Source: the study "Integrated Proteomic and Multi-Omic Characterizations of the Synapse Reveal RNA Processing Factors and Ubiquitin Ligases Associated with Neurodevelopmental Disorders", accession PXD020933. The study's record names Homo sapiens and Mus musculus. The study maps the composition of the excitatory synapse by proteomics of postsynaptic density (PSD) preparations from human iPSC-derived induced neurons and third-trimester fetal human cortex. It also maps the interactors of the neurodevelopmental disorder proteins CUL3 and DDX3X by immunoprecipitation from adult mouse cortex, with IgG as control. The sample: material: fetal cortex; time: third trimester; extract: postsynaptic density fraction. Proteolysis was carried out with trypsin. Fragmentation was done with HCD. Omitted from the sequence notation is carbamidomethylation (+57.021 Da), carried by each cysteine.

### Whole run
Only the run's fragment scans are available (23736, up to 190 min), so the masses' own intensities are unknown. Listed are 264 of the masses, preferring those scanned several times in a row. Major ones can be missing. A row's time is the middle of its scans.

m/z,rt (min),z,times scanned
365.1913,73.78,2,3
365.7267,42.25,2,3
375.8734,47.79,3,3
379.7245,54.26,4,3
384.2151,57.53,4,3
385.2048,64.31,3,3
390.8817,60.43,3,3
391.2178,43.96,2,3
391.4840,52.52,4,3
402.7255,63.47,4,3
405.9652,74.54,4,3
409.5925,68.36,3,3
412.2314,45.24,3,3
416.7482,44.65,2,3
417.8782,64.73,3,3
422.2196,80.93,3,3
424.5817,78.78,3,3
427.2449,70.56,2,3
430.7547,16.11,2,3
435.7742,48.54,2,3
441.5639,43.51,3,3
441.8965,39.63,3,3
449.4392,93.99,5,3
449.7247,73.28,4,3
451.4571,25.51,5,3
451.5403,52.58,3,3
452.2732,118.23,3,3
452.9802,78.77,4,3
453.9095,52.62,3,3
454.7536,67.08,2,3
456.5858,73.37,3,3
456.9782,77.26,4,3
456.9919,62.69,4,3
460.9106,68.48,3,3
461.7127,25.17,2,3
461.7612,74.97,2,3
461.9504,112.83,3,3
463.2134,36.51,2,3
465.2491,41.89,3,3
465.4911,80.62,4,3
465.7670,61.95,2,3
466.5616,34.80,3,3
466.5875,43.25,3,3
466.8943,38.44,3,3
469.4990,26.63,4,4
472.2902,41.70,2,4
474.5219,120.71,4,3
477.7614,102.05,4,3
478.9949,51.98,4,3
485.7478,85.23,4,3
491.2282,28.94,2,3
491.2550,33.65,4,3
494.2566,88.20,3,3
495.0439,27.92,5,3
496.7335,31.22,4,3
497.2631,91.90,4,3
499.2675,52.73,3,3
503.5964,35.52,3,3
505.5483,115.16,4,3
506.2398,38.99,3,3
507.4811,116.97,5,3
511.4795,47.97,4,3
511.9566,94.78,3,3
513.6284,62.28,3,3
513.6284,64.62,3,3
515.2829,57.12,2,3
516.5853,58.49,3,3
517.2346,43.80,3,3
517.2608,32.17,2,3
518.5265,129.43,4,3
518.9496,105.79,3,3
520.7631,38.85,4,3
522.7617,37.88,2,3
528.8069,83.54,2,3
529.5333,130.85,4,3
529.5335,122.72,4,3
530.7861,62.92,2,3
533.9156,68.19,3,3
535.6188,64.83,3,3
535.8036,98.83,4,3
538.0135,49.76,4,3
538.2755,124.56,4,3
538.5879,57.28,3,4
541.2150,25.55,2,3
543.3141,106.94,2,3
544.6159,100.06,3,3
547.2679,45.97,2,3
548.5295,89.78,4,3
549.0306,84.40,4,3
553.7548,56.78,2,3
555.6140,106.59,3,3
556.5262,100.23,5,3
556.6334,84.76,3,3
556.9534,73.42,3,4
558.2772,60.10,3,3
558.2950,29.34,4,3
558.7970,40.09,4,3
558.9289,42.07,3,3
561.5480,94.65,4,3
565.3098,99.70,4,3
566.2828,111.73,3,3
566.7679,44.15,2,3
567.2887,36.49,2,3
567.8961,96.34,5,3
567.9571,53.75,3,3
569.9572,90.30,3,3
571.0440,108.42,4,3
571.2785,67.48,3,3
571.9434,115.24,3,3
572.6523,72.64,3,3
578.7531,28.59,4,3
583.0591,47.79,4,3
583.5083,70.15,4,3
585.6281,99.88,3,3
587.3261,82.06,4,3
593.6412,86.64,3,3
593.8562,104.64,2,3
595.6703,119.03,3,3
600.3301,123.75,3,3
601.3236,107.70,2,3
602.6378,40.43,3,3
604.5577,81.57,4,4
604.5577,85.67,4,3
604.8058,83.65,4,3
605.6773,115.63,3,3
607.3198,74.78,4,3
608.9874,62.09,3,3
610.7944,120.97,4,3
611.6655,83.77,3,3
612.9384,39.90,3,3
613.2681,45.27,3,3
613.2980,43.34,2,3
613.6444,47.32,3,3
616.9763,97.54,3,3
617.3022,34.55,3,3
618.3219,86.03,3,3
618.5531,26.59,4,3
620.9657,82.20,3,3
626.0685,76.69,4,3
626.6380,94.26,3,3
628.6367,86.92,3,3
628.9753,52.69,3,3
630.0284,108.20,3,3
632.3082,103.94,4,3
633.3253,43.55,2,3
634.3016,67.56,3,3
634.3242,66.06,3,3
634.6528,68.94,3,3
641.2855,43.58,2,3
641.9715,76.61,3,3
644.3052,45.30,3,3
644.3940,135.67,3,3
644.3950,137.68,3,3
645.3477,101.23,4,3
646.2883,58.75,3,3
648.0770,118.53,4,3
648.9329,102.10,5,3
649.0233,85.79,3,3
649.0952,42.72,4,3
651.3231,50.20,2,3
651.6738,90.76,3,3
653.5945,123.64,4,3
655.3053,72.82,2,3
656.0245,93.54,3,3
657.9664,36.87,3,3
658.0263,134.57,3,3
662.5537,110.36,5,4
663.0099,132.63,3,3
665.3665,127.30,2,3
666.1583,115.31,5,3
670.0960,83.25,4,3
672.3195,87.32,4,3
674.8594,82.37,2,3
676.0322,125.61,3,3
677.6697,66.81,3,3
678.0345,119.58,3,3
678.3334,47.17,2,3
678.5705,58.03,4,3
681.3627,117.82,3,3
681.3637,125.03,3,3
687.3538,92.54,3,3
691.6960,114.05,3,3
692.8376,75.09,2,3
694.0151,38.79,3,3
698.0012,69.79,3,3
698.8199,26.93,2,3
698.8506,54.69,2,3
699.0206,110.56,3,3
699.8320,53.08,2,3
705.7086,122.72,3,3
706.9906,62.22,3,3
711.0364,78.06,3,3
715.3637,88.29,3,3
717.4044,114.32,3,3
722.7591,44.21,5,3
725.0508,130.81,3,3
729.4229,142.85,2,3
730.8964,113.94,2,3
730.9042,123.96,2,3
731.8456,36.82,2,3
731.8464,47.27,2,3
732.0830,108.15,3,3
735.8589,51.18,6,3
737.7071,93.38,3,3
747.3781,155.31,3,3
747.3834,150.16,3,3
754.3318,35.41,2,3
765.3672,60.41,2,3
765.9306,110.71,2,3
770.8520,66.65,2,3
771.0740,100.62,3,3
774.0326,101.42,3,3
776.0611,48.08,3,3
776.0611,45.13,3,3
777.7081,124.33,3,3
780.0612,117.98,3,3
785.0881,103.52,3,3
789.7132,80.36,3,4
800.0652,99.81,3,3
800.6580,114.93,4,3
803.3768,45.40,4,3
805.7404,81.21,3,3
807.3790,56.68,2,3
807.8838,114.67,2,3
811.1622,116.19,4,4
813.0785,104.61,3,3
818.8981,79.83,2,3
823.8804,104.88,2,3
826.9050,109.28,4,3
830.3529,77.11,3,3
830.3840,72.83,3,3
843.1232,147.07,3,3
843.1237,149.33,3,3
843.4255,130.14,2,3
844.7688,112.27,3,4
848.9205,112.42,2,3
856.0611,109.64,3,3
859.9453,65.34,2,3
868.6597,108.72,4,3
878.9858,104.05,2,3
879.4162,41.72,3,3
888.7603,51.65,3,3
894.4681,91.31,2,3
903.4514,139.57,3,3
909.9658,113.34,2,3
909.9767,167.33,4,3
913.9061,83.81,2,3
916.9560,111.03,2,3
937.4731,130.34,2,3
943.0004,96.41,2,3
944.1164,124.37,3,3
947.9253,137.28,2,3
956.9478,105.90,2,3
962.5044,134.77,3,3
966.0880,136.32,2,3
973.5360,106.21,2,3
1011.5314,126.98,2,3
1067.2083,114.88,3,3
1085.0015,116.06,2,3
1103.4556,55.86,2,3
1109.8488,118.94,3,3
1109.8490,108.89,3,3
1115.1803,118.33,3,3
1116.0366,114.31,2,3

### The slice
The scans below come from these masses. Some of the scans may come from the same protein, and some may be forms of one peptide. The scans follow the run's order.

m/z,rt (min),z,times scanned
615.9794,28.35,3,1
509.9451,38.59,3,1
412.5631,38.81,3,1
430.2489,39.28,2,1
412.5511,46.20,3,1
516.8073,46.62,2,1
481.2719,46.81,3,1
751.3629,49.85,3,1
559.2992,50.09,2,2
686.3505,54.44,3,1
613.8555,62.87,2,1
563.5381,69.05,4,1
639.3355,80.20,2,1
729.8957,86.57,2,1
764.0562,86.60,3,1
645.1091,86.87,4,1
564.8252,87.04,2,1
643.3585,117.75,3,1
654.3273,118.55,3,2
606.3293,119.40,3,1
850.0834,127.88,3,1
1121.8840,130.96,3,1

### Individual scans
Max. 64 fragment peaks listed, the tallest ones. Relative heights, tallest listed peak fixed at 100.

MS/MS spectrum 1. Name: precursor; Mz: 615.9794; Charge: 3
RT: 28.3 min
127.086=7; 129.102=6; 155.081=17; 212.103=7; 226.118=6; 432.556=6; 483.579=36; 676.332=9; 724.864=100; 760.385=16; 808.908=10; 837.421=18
Interpretation: ATGPAPGPTGEREPAAGPGR
Estimated confidence: fairly confident
Could also be: none in contention
Protein: Microtubule-associated protein 6 (MAP6, Q96JE9)
Peak identities: 676.332 is y14++ | 724.864 is y15++ | 760.385 is y16++ | 808.908 is y17++ | 837.421 is y18++ | 155.081 is b2-H2O+ | 212.103 is b3-H2O+ | 226.118 is GPA internal

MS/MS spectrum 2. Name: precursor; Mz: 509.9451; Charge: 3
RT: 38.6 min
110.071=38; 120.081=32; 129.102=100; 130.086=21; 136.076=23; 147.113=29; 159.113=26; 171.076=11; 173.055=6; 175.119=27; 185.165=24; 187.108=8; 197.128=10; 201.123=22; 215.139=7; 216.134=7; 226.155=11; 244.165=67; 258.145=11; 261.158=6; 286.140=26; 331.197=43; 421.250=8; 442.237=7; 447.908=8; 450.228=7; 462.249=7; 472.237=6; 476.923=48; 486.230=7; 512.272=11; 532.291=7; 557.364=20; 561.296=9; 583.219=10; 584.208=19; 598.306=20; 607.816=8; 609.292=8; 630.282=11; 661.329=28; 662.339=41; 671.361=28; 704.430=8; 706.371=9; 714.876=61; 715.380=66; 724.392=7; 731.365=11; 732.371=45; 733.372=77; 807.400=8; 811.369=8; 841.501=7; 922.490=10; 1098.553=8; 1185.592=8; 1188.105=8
Interpretation: VSKEQDHFLISPK
Estimated confidence: confident
Could also be: none in contention
Protein: Beta-adducin (ADD2, P35612)
Peak identities: 147.113 is y1+ | 244.165 is y2+ | 331.197 is y3+ | 557.364 is y5+ | 704.430 is y6+ | 841.501 is y7+ | 421.250 is y7++ | 671.361 is y11++ | 447.908 is y11+++ | 714.876 is y12++ | 476.923 is y12+++ | 187.108 is b2+ | 486.230 is b8++ | 129.102 is y1-H2O+ | 130.086 is y1-NH3+ | 226.155 is y2-H2O+ | 598.306 is y10-H2O++ | 706.371 is y12-NH3++ | 159.113 is a2+ | 110.071 is immonium H | 120.081 is immonium F | 715.380 is y12++ iso1

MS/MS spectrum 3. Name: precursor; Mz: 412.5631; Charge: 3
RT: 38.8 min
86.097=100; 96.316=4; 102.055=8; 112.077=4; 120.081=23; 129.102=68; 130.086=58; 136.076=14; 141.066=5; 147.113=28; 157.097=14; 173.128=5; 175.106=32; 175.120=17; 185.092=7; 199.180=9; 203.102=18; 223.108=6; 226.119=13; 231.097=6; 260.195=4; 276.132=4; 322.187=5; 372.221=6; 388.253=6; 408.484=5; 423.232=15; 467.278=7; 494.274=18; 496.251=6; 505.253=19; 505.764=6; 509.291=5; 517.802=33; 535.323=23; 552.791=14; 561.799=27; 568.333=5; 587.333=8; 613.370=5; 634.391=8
Interpretation: LIRETEATFR
Estimated confidence: confident
Could also be: none in contention
Protein: Glypican-2 (GPC2, Q8N158)
Peak identities: 175.120 is y1+ | 322.187 is y2+ | 423.232 is y3+ | 494.274 is y4+ | 505.253 is y8++ | 561.799 is y9++ | 613.370 is b5+ | 496.251 is y8-H2O++ | 552.791 is y9-H2O++ | 199.180 is a2+ | 86.097 is immonium L/I | 102.055 is immonium E | 120.081 is immonium F

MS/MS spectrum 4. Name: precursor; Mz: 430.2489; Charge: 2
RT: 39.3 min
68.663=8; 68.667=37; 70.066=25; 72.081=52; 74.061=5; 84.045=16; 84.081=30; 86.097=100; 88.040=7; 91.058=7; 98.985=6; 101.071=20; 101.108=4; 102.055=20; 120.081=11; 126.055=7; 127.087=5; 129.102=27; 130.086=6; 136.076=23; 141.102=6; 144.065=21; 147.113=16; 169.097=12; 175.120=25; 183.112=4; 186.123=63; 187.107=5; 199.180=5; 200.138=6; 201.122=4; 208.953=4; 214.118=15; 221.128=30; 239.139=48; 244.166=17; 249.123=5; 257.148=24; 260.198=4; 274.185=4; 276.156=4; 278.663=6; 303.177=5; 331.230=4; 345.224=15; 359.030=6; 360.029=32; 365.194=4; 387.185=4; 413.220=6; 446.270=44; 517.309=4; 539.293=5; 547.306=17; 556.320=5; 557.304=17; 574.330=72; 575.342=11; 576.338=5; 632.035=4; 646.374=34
Interpretation: NVVSEALK
Estimated confidence: fairly confident
Could also be: none in contention
Protein: Glypican-2 (GPC2, Q8N158)
Peak identities: 147.113 is y1+ | 260.198 is y2+ | 331.230 is y3+ | 547.306 is y5+ | 646.374 is y6+ | 214.118 is b2+ | 129.102 is y1-H2O+ | 130.086 is y1-NH3+ | 186.123 is a2+ | 387.185 is VSEA internal | 72.081 is immonium V | 84.045 is immonium E-H2O | 84.081 is immonium K-NH3 | 86.097 is immonium L/I | 101.108 is immonium K | 102.055 is immonium E

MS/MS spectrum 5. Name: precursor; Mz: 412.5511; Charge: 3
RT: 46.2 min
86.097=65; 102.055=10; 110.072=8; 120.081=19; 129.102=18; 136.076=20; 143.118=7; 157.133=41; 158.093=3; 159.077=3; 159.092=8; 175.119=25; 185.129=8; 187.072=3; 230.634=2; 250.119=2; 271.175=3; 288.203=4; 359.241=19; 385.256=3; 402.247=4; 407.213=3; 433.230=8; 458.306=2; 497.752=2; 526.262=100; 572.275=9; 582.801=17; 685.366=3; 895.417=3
Interpretation: ALGEYLERER
Estimated confidence: confident
Could also be: none in contention
Protein: Cytoplasmic dynein 1 heavy chain 1 (DYNC1H1, Q14204)
Peak identities: 175.119 is y1+ | 230.634 is y3++ | 433.230 is y6++ | 497.752 is y7++ | 526.262 is y8++ | 582.801 is y9++ | 185.129 is b2+ | 158.093 is y1-NH3+ | 572.275 is y4-NH3+ | 685.366 is y5-NH3+ | 157.133 is a2+ | 159.077 is GE-CO internal | 187.072 is GE internal | 86.097 is immonium L/I | 102.055 is immonium E | 136.076 is immonium Y

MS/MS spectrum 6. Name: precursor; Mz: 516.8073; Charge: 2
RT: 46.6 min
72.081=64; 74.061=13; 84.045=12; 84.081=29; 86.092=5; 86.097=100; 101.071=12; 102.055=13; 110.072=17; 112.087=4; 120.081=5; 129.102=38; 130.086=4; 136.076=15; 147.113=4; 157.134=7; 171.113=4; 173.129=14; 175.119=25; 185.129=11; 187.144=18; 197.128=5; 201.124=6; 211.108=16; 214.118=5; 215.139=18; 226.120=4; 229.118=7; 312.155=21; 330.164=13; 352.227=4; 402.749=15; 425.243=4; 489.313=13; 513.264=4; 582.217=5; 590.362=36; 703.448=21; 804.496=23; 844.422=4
Interpretation: [Acetyl]-SVTLTSVKR
Estimated confidence: confident
Could also be: none in contention
Protein: Isoform 11 of Sorbin and SH3 domain-containing protein 2 (SORBS2, O94875-11) (or a close relative)
Peak identities: 175.119 is y1+ | 489.313 is y4+ | 590.362 is y5+ | 703.448 is y6+ | 352.227 is y6++ | 804.496 is y7+ | 402.749 is y7++ | 229.118 is b2+ | 330.164 is b3+ | 211.108 is b2-H2O+ | 312.155 is b3-H2O+ | 425.243 is b4-H2O+ | 102.055 is a1+ | 201.124 is a2+ | 187.144 is TL-CO internal | 197.128 is TL-H2O internal | 215.139 is TL internal | 72.081 is immonium V | 74.061 is immonium T | 84.081 is immonium K-NH3 | 86.097 is immonium L/I | 112.087 is immonium R-NH3

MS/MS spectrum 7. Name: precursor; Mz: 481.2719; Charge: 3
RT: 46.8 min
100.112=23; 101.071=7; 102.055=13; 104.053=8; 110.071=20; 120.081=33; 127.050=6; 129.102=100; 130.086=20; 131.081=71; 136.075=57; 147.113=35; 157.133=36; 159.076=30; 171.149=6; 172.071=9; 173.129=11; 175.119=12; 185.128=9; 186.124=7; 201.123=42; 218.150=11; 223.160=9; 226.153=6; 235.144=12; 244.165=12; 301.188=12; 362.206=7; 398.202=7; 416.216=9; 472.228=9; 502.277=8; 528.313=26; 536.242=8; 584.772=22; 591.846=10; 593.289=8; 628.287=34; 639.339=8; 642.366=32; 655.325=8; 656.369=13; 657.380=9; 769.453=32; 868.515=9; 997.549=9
Interpretation: SATGKEVLQNLGPK
Estimated confidence: confident
Could also be: none in contention
Protein: Isoform LCRMP-4 of Dihydropyrimidinase-related protein 3 (DPYSL3, Q14195-2) (or a close relative)
Peak identities: 147.113 is y1+ | 244.165 is y2+ | 301.188 is y3+ | 528.313 is y5+ | 656.369 is y6+ | 769.453 is y7+ | 868.515 is y8+ | 591.846 is y11++ | 642.366 is y12++ | 159.076 is b2+ | 129.102 is y1-H2O+ | 130.086 is y1-NH3+ | 226.153 is y2-H2O+ | 639.339 is y6-NH3+ | 131.081 is a2+ | 101.071 is immonium Q | 102.055 is immonium E

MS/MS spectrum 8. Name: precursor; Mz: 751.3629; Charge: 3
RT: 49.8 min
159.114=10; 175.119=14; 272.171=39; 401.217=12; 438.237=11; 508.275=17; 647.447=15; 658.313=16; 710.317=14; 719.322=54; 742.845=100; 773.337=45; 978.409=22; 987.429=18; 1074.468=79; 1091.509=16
Interpretation: GGAKPPGVSPGSSVSDVDQEEPR
Estimated confidence: fairly confident
Could also be: none in contention
Protein: Phospholipid phosphatase-related protein type 3 (PLPPR3, Q6T4P5)
Peak identities: 175.119 is y1+ | 272.171 is y2+ | 401.217 is y3+ | 658.313 is y5+ | 773.337 is y6+ | 987.429 is y8+ | 1074.468 is y9+

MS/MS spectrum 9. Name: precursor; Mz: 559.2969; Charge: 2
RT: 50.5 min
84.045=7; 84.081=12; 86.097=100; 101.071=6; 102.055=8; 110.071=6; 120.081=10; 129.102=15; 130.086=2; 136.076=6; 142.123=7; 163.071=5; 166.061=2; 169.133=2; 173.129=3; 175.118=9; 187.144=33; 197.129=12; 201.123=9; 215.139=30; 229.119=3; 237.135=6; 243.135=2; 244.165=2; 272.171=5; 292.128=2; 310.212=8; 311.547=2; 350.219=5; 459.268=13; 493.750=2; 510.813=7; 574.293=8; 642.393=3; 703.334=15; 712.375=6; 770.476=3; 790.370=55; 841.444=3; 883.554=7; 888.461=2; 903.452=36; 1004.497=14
Interpretation: ITISEDGNLR
Estimated confidence: confident
Could also be: none in contention
Protein: Contactin-4 (CNTN4, Q8IWV2)
Peak identities: 175.118 is y1+ | 459.268 is y4+ | 574.293 is y5+ | 703.334 is y6+ | 790.370 is y7+ | 903.452 is y8+ | 1004.497 is y9+ | 215.139 is b2+ | 493.750 is y9-H2O++ | 197.129 is b2-H2O+ | 310.212 is b3-H2O+ | 187.144 is a2+ | 173.129 is IS-CO internal | 201.123 is IS internal | 84.045 is immonium E-H2O | 86.097 is immonium L/I | 102.055 is immonium E

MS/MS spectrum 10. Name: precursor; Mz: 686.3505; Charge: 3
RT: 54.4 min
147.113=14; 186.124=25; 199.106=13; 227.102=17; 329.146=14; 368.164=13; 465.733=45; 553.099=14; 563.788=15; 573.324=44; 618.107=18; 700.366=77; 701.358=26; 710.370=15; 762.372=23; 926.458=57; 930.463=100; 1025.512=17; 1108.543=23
Interpretation: RTEEALPEVTPANVSGGGGSK as its M+1 isotope
Estimated confidence: fairly confident
Could also be: none in contention
Protein: Contactin-4 (CNTN4, Q8IWV2)
Peak identities: 147.113 is y1+ | 762.372 is y9+ | 930.463 is y11+ | 465.733 is y11++ | 700.366 is b6+ | 926.458 is b8+ | 1025.512 is b9+ | 563.788 is b10++ | 1108.543 is b10-H2O+ | 199.106 is TP internal | 227.102 is PE internal

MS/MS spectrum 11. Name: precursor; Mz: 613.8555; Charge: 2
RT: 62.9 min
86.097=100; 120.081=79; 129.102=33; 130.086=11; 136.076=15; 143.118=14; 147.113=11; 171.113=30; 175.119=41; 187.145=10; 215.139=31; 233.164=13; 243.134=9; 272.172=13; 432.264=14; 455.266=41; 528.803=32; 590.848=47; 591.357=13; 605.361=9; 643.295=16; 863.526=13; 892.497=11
Interpretation: no reliable match

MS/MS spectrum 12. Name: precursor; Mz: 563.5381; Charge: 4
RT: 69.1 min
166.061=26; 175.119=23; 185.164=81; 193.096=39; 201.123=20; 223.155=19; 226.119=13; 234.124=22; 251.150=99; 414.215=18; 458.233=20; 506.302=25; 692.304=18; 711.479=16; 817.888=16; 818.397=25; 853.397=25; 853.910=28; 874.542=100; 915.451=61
Interpretation: IVGYIACTHLHAPQEDSAIR
Estimated confidence: fairly confident
Could also be: none in contention
Protein: Sphingomyelin phosphodiesterase 3 (SMPD3, Q9NY59)
Peak identities: 175.119 is y1+ | 818.397 is y7+ | 915.451 is y8+ | 458.233 is y8++ | 817.888 is y14++ | 185.164 is a2+

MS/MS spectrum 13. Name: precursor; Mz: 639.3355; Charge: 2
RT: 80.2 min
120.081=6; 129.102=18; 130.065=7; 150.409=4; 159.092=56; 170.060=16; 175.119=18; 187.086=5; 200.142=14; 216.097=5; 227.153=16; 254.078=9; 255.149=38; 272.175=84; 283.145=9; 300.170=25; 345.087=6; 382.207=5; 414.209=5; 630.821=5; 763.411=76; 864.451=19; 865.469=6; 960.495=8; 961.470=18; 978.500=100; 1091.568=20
Interpretation: WLNTPNTYLR
Estimated confidence: confident
Could also be: none in contention
Protein: Beta-adducin (ADD2, P35612)
Peak identities: 175.119 is y1+ | 763.411 is y6+ | 382.207 is y6++ | 864.451 is y7+ | 978.500 is y8+ | 1091.568 is y9+ | 300.170 is b2+ | 414.209 is b3+ | 960.495 is y8-H2O+ | 961.470 is y8-NH3+ | 272.175 is a2+ | 630.821 is parent-NH3++ | 216.097 is NT internal | 159.092 is immonium W

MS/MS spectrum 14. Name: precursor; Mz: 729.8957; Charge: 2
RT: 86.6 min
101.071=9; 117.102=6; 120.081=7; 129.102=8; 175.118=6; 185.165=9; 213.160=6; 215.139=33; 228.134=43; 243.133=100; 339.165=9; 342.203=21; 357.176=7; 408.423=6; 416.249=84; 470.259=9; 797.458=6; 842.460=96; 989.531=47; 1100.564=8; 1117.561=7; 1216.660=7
Interpretation: IEVQFPETVPTAK
Estimated confidence: fairly confident
Could also be: none in contention
Protein: Contactin-4 (CNTN4, Q8IWV2)
Peak identities: 416.249 is y4+ | 842.460 is y8+ | 989.531 is y9+ | 1216.660 is y11+ | 243.133 is b2+ | 342.203 is b3+ | 470.259 is b4+ | 129.102 is y1-H2O+ | 1100.564 is y10-NH3+ | 215.139 is a2+ | 228.134 is VQ internal | 339.165 is EVQ-H2O internal | 357.176 is EVQ internal | 101.071 is immonium Q | 120.081 is immonium F

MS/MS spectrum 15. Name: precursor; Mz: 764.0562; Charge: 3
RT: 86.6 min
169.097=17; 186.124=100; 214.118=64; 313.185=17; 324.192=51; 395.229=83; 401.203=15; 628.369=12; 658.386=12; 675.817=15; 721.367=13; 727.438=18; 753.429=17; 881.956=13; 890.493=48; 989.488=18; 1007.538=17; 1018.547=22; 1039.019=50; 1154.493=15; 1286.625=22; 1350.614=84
Interpretation: NVVSEALKVPVSEGCSQALM[Oxidation]R
Estimated confidence: fairly confident
Could also be: none in contention
Protein: Glypican-2 (GPC2, Q8N158)
Peak identities: 721.367 is y6+ | 1154.493 is y10+ | 1350.614 is y12+ | 675.817 is y12++ | 989.488 is y18++ | 1039.019 is y19++ | 214.118 is b2+ | 313.185 is b3+ | 186.124 is a2+ | 401.203 is SEAL internal

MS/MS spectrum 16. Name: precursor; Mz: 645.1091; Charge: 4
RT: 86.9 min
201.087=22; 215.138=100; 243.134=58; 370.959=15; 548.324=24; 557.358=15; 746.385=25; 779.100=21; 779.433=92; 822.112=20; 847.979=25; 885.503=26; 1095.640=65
Interpretation: IEAEEAIKGLN[Deamidated]GQKPLGAAEPITVK
Estimated confidence: tentative
Could also be: none in contention
Protein: ELAV-like protein 3 (ELAVL3, Q14576), if the peptide is right
Peak identities: 885.503 is y9+ | 1095.640 is y11+ | 548.324 is y11++ | 779.100 is y23+++ | 822.112 is y24+++ | 243.134 is b2+ | 215.138 is a2+ | 201.087 is EA internal

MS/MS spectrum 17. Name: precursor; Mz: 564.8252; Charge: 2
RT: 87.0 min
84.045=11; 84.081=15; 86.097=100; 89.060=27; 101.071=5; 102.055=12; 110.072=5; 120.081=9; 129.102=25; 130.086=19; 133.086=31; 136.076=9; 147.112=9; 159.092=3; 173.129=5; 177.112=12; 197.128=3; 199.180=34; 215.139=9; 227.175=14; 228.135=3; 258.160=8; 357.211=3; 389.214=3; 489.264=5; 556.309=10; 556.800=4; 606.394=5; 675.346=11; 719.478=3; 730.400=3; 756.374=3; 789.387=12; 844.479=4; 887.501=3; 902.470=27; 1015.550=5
Interpretation: IILNWDQVK
Estimated confidence: confident
Could also be: none in contention
Protein: Contactin-4 (CNTN4, Q8IWV2)
Peak identities: 147.112 is y1+ | 489.264 is y4+ | 675.346 is y5+ | 789.387 is y6+ | 902.470 is y7+ | 1015.550 is y8+ | 227.175 is b2+ | 129.102 is y1-H2O+ | 130.086 is y1-NH3+ | 357.211 is y3-NH3+ | 199.180 is a2+ | 556.309 is parent-NH3++ | 228.135 is LN internal | 84.045 is immonium Q-NH3 | 84.081 is immonium K-NH3 | 86.097 is immonium L/I | 101.071 is immonium Q | 159.092 is immonium W

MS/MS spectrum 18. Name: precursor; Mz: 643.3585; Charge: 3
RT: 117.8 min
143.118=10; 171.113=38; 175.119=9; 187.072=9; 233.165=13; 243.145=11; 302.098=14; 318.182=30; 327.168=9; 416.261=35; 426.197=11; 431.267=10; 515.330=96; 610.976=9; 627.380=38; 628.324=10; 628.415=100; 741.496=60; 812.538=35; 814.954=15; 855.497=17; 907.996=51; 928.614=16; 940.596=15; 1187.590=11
Interpretation: LGEDLNKW[Dioxidation]QALLVQIR
Estimated confidence: fairly confident
Could also be: none in contention
Protein: Cytoplasmic dynein 1 heavy chain 1 (DYNC1H1, Q14204)
Peak identities: 175.119 is y1+ | 416.261 is y3+ | 515.330 is y4+ | 628.415 is y5+ | 741.496 is y6+ | 812.538 is y7+ | 940.596 is y8+ | 814.954 is y13++ | 907.996 is y15++ | 171.113 is b2+ | 143.118 is a2+ | 187.072 is GE internal | 243.145 is NK internal | 302.098 is GED internal

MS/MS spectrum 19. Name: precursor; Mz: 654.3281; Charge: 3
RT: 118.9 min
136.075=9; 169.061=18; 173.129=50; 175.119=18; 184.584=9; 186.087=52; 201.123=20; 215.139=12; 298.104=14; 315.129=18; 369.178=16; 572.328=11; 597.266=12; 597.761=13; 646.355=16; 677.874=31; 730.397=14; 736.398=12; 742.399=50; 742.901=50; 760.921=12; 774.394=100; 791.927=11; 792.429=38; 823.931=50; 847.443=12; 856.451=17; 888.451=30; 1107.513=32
Interpretation: ANEVEQM[Oxidation]IRDLEASIAR
Estimated confidence: fairly confident
Could also be: none in contention
Protein: Cytoplasmic dynein 1 heavy chain 1 (DYNC1H1, Q14204)
Peak identities: 175.119 is y1+ | 646.355 is y6+ | 572.328 is y10++ | 774.394 is y13++ | 823.931 is y14++ | 888.451 is y15++ | 186.087 is b2+ | 315.129 is b3+ | 856.451 is y8-H2O+ | 742.399 is y13-CH4SO++ | 791.927 is y14-CH4SO++ | 169.061 is b2-NH3+ | 298.104 is b3-NH3+ | 173.129 is SI-CO internal | 201.123 is SI internal | 742.901 is y13-CH4SO++ iso1

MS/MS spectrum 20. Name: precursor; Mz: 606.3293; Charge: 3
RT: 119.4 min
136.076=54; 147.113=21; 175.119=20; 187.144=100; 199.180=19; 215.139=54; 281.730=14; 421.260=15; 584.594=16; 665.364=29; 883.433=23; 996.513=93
Interpretation: IFFRTGVLAHLEEER
Estimated confidence: leaning
Could also be: none in contention
Protein: Myosin-11 (MYH11, P35749), if the peptide is right
Peak identities: 175.119 is y1+ | 883.433 is y7+ | 996.513 is y8+ | 665.364 is b5+

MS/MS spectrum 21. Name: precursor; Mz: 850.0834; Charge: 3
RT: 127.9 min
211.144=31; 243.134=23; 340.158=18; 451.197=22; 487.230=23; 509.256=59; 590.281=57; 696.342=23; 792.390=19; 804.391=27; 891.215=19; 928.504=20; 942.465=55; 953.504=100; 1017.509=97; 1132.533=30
Interpretation: IENPNQFVPLYTDPQEVLEM[Oxidation]R
Estimated confidence: fairly confident
Could also be: none in contention
Protein: Beta-adducin (ADD2, P35612)
Peak identities: 451.197 is y3+ | 792.390 is y6+ | 1017.509 is y8+ | 509.256 is y8++ | 1132.533 is y9+ | 243.134 is b2+ | 696.342 is b6+ | 942.465 is b8+ | 953.504 is y8-CH4SO+ | 211.144 is PL internal | 487.230 is PNQF internal | 590.281 is PLYTD internal

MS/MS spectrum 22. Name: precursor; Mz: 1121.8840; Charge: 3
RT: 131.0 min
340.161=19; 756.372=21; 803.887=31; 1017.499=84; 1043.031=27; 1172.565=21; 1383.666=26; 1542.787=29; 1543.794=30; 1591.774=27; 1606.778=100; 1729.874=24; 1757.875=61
Interpretation: SSSGMPIRIENPNQFVPLYTDPQEVLEM[Oxidation]R
Estimated confidence: tentative
Could also be: none in contention
Protein: Beta-adducin (ADD2, P35612), if the peptide is right
Peak identities: 1017.499 is y8+ | 1606.778 is y13+ | 803.887 is y13++ | 1172.565 is b11+ | 1383.666 is b13+ | 756.372 is b14++ | 1757.875 is b16+ | 1542.787 is y26-H2O++ | 1729.874 is a16+ | 340.161 is PNQ internal

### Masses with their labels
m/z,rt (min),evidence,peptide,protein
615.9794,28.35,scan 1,ATGPAPGPTGEREPAAGPGR,MAP6
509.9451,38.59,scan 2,VSKEQDHFLISPK,ADD2
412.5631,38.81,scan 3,LIRETEATFR,GPC2
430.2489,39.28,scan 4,NVVSEALK,GPC2
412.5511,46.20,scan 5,ALGEYLERER,DYNC1H1
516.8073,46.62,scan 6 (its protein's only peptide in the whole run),[Acetyl]-SVTLTSVKR,SORBS2 (or a close relative) (rests on one peptide)
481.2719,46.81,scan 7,SATGKEVLQNLGPK,DPYSL3 (or a close relative)
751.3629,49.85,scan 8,GGAKPPGVSPGSSVSDVDQEEPR,PLPPR3
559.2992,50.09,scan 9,ITISEDGNLR,CNTN4
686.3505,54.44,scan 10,RTEEALPEVTPANVSGGGGSK as its M+1 isotope,CNTN4
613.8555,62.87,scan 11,unassigned,-
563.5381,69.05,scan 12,IVGYIACTHLHAPQEDSAIR,SMPD3
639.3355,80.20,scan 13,WLNTPNTYLR,ADD2
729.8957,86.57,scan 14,IEVQFPETVPTAK,CNTN4
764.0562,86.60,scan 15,NVVSEALKVPVSEGCSQALM[Oxidation]R,GPC2
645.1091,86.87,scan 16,IEAEEAIKGLN[Deamidated]GQKPLGAAEPITVK (uncertain),"ELAVL3, if the peptide is right"
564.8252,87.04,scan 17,IILNWDQVK,CNTN4
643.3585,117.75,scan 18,LGEDLNKW[Dioxidation]QALLVQIR,DYNC1H1
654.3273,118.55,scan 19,ANEVEQM[Oxidation]IRDLEASIAR,DYNC1H1
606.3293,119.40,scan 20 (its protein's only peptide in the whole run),IFFRTGVLAHLEEER (uncertain),"MYH11, if the peptide is right (rests on one peptide)"
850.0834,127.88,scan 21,IENPNQFVPLYTDPQEVLEM[Oxidation]R,ADD2
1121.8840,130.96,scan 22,SSSGMPIRIENPNQFVPLYTDPQEVLEM[Oxidation]R (uncertain),"ADD2, if the peptide is right"

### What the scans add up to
- Scans 2, 13 and 21: 3 peptides of Beta-adducin (ADD2, P35612). These scans cover residues 161-173, 433-442 and 479-499 of its 726 residues. Scan 22 may belong here too.
- Scans 3, 4 and 15: 3 peptides of Glypican-2 (GPC2, Q8N158). These scans cover residues 77-86 and 236-256 of its 579 residues.
- Scans 5, 18 and 19: 3 peptides of Cytoplasmic dynein 1 heavy chain 1 (DYNC1H1, Q14204). These scans cover residues 1072-1087, 1614-1623 and 3430-3446 of its 4646 residues.
- Scans 9, 10, 14 and 17: 4 peptides of Contactin-4 (CNTN4, Q8IWV2). These scans cover residues 227-239, 454-463, 693-713 and 917-925 of its 1026 residues.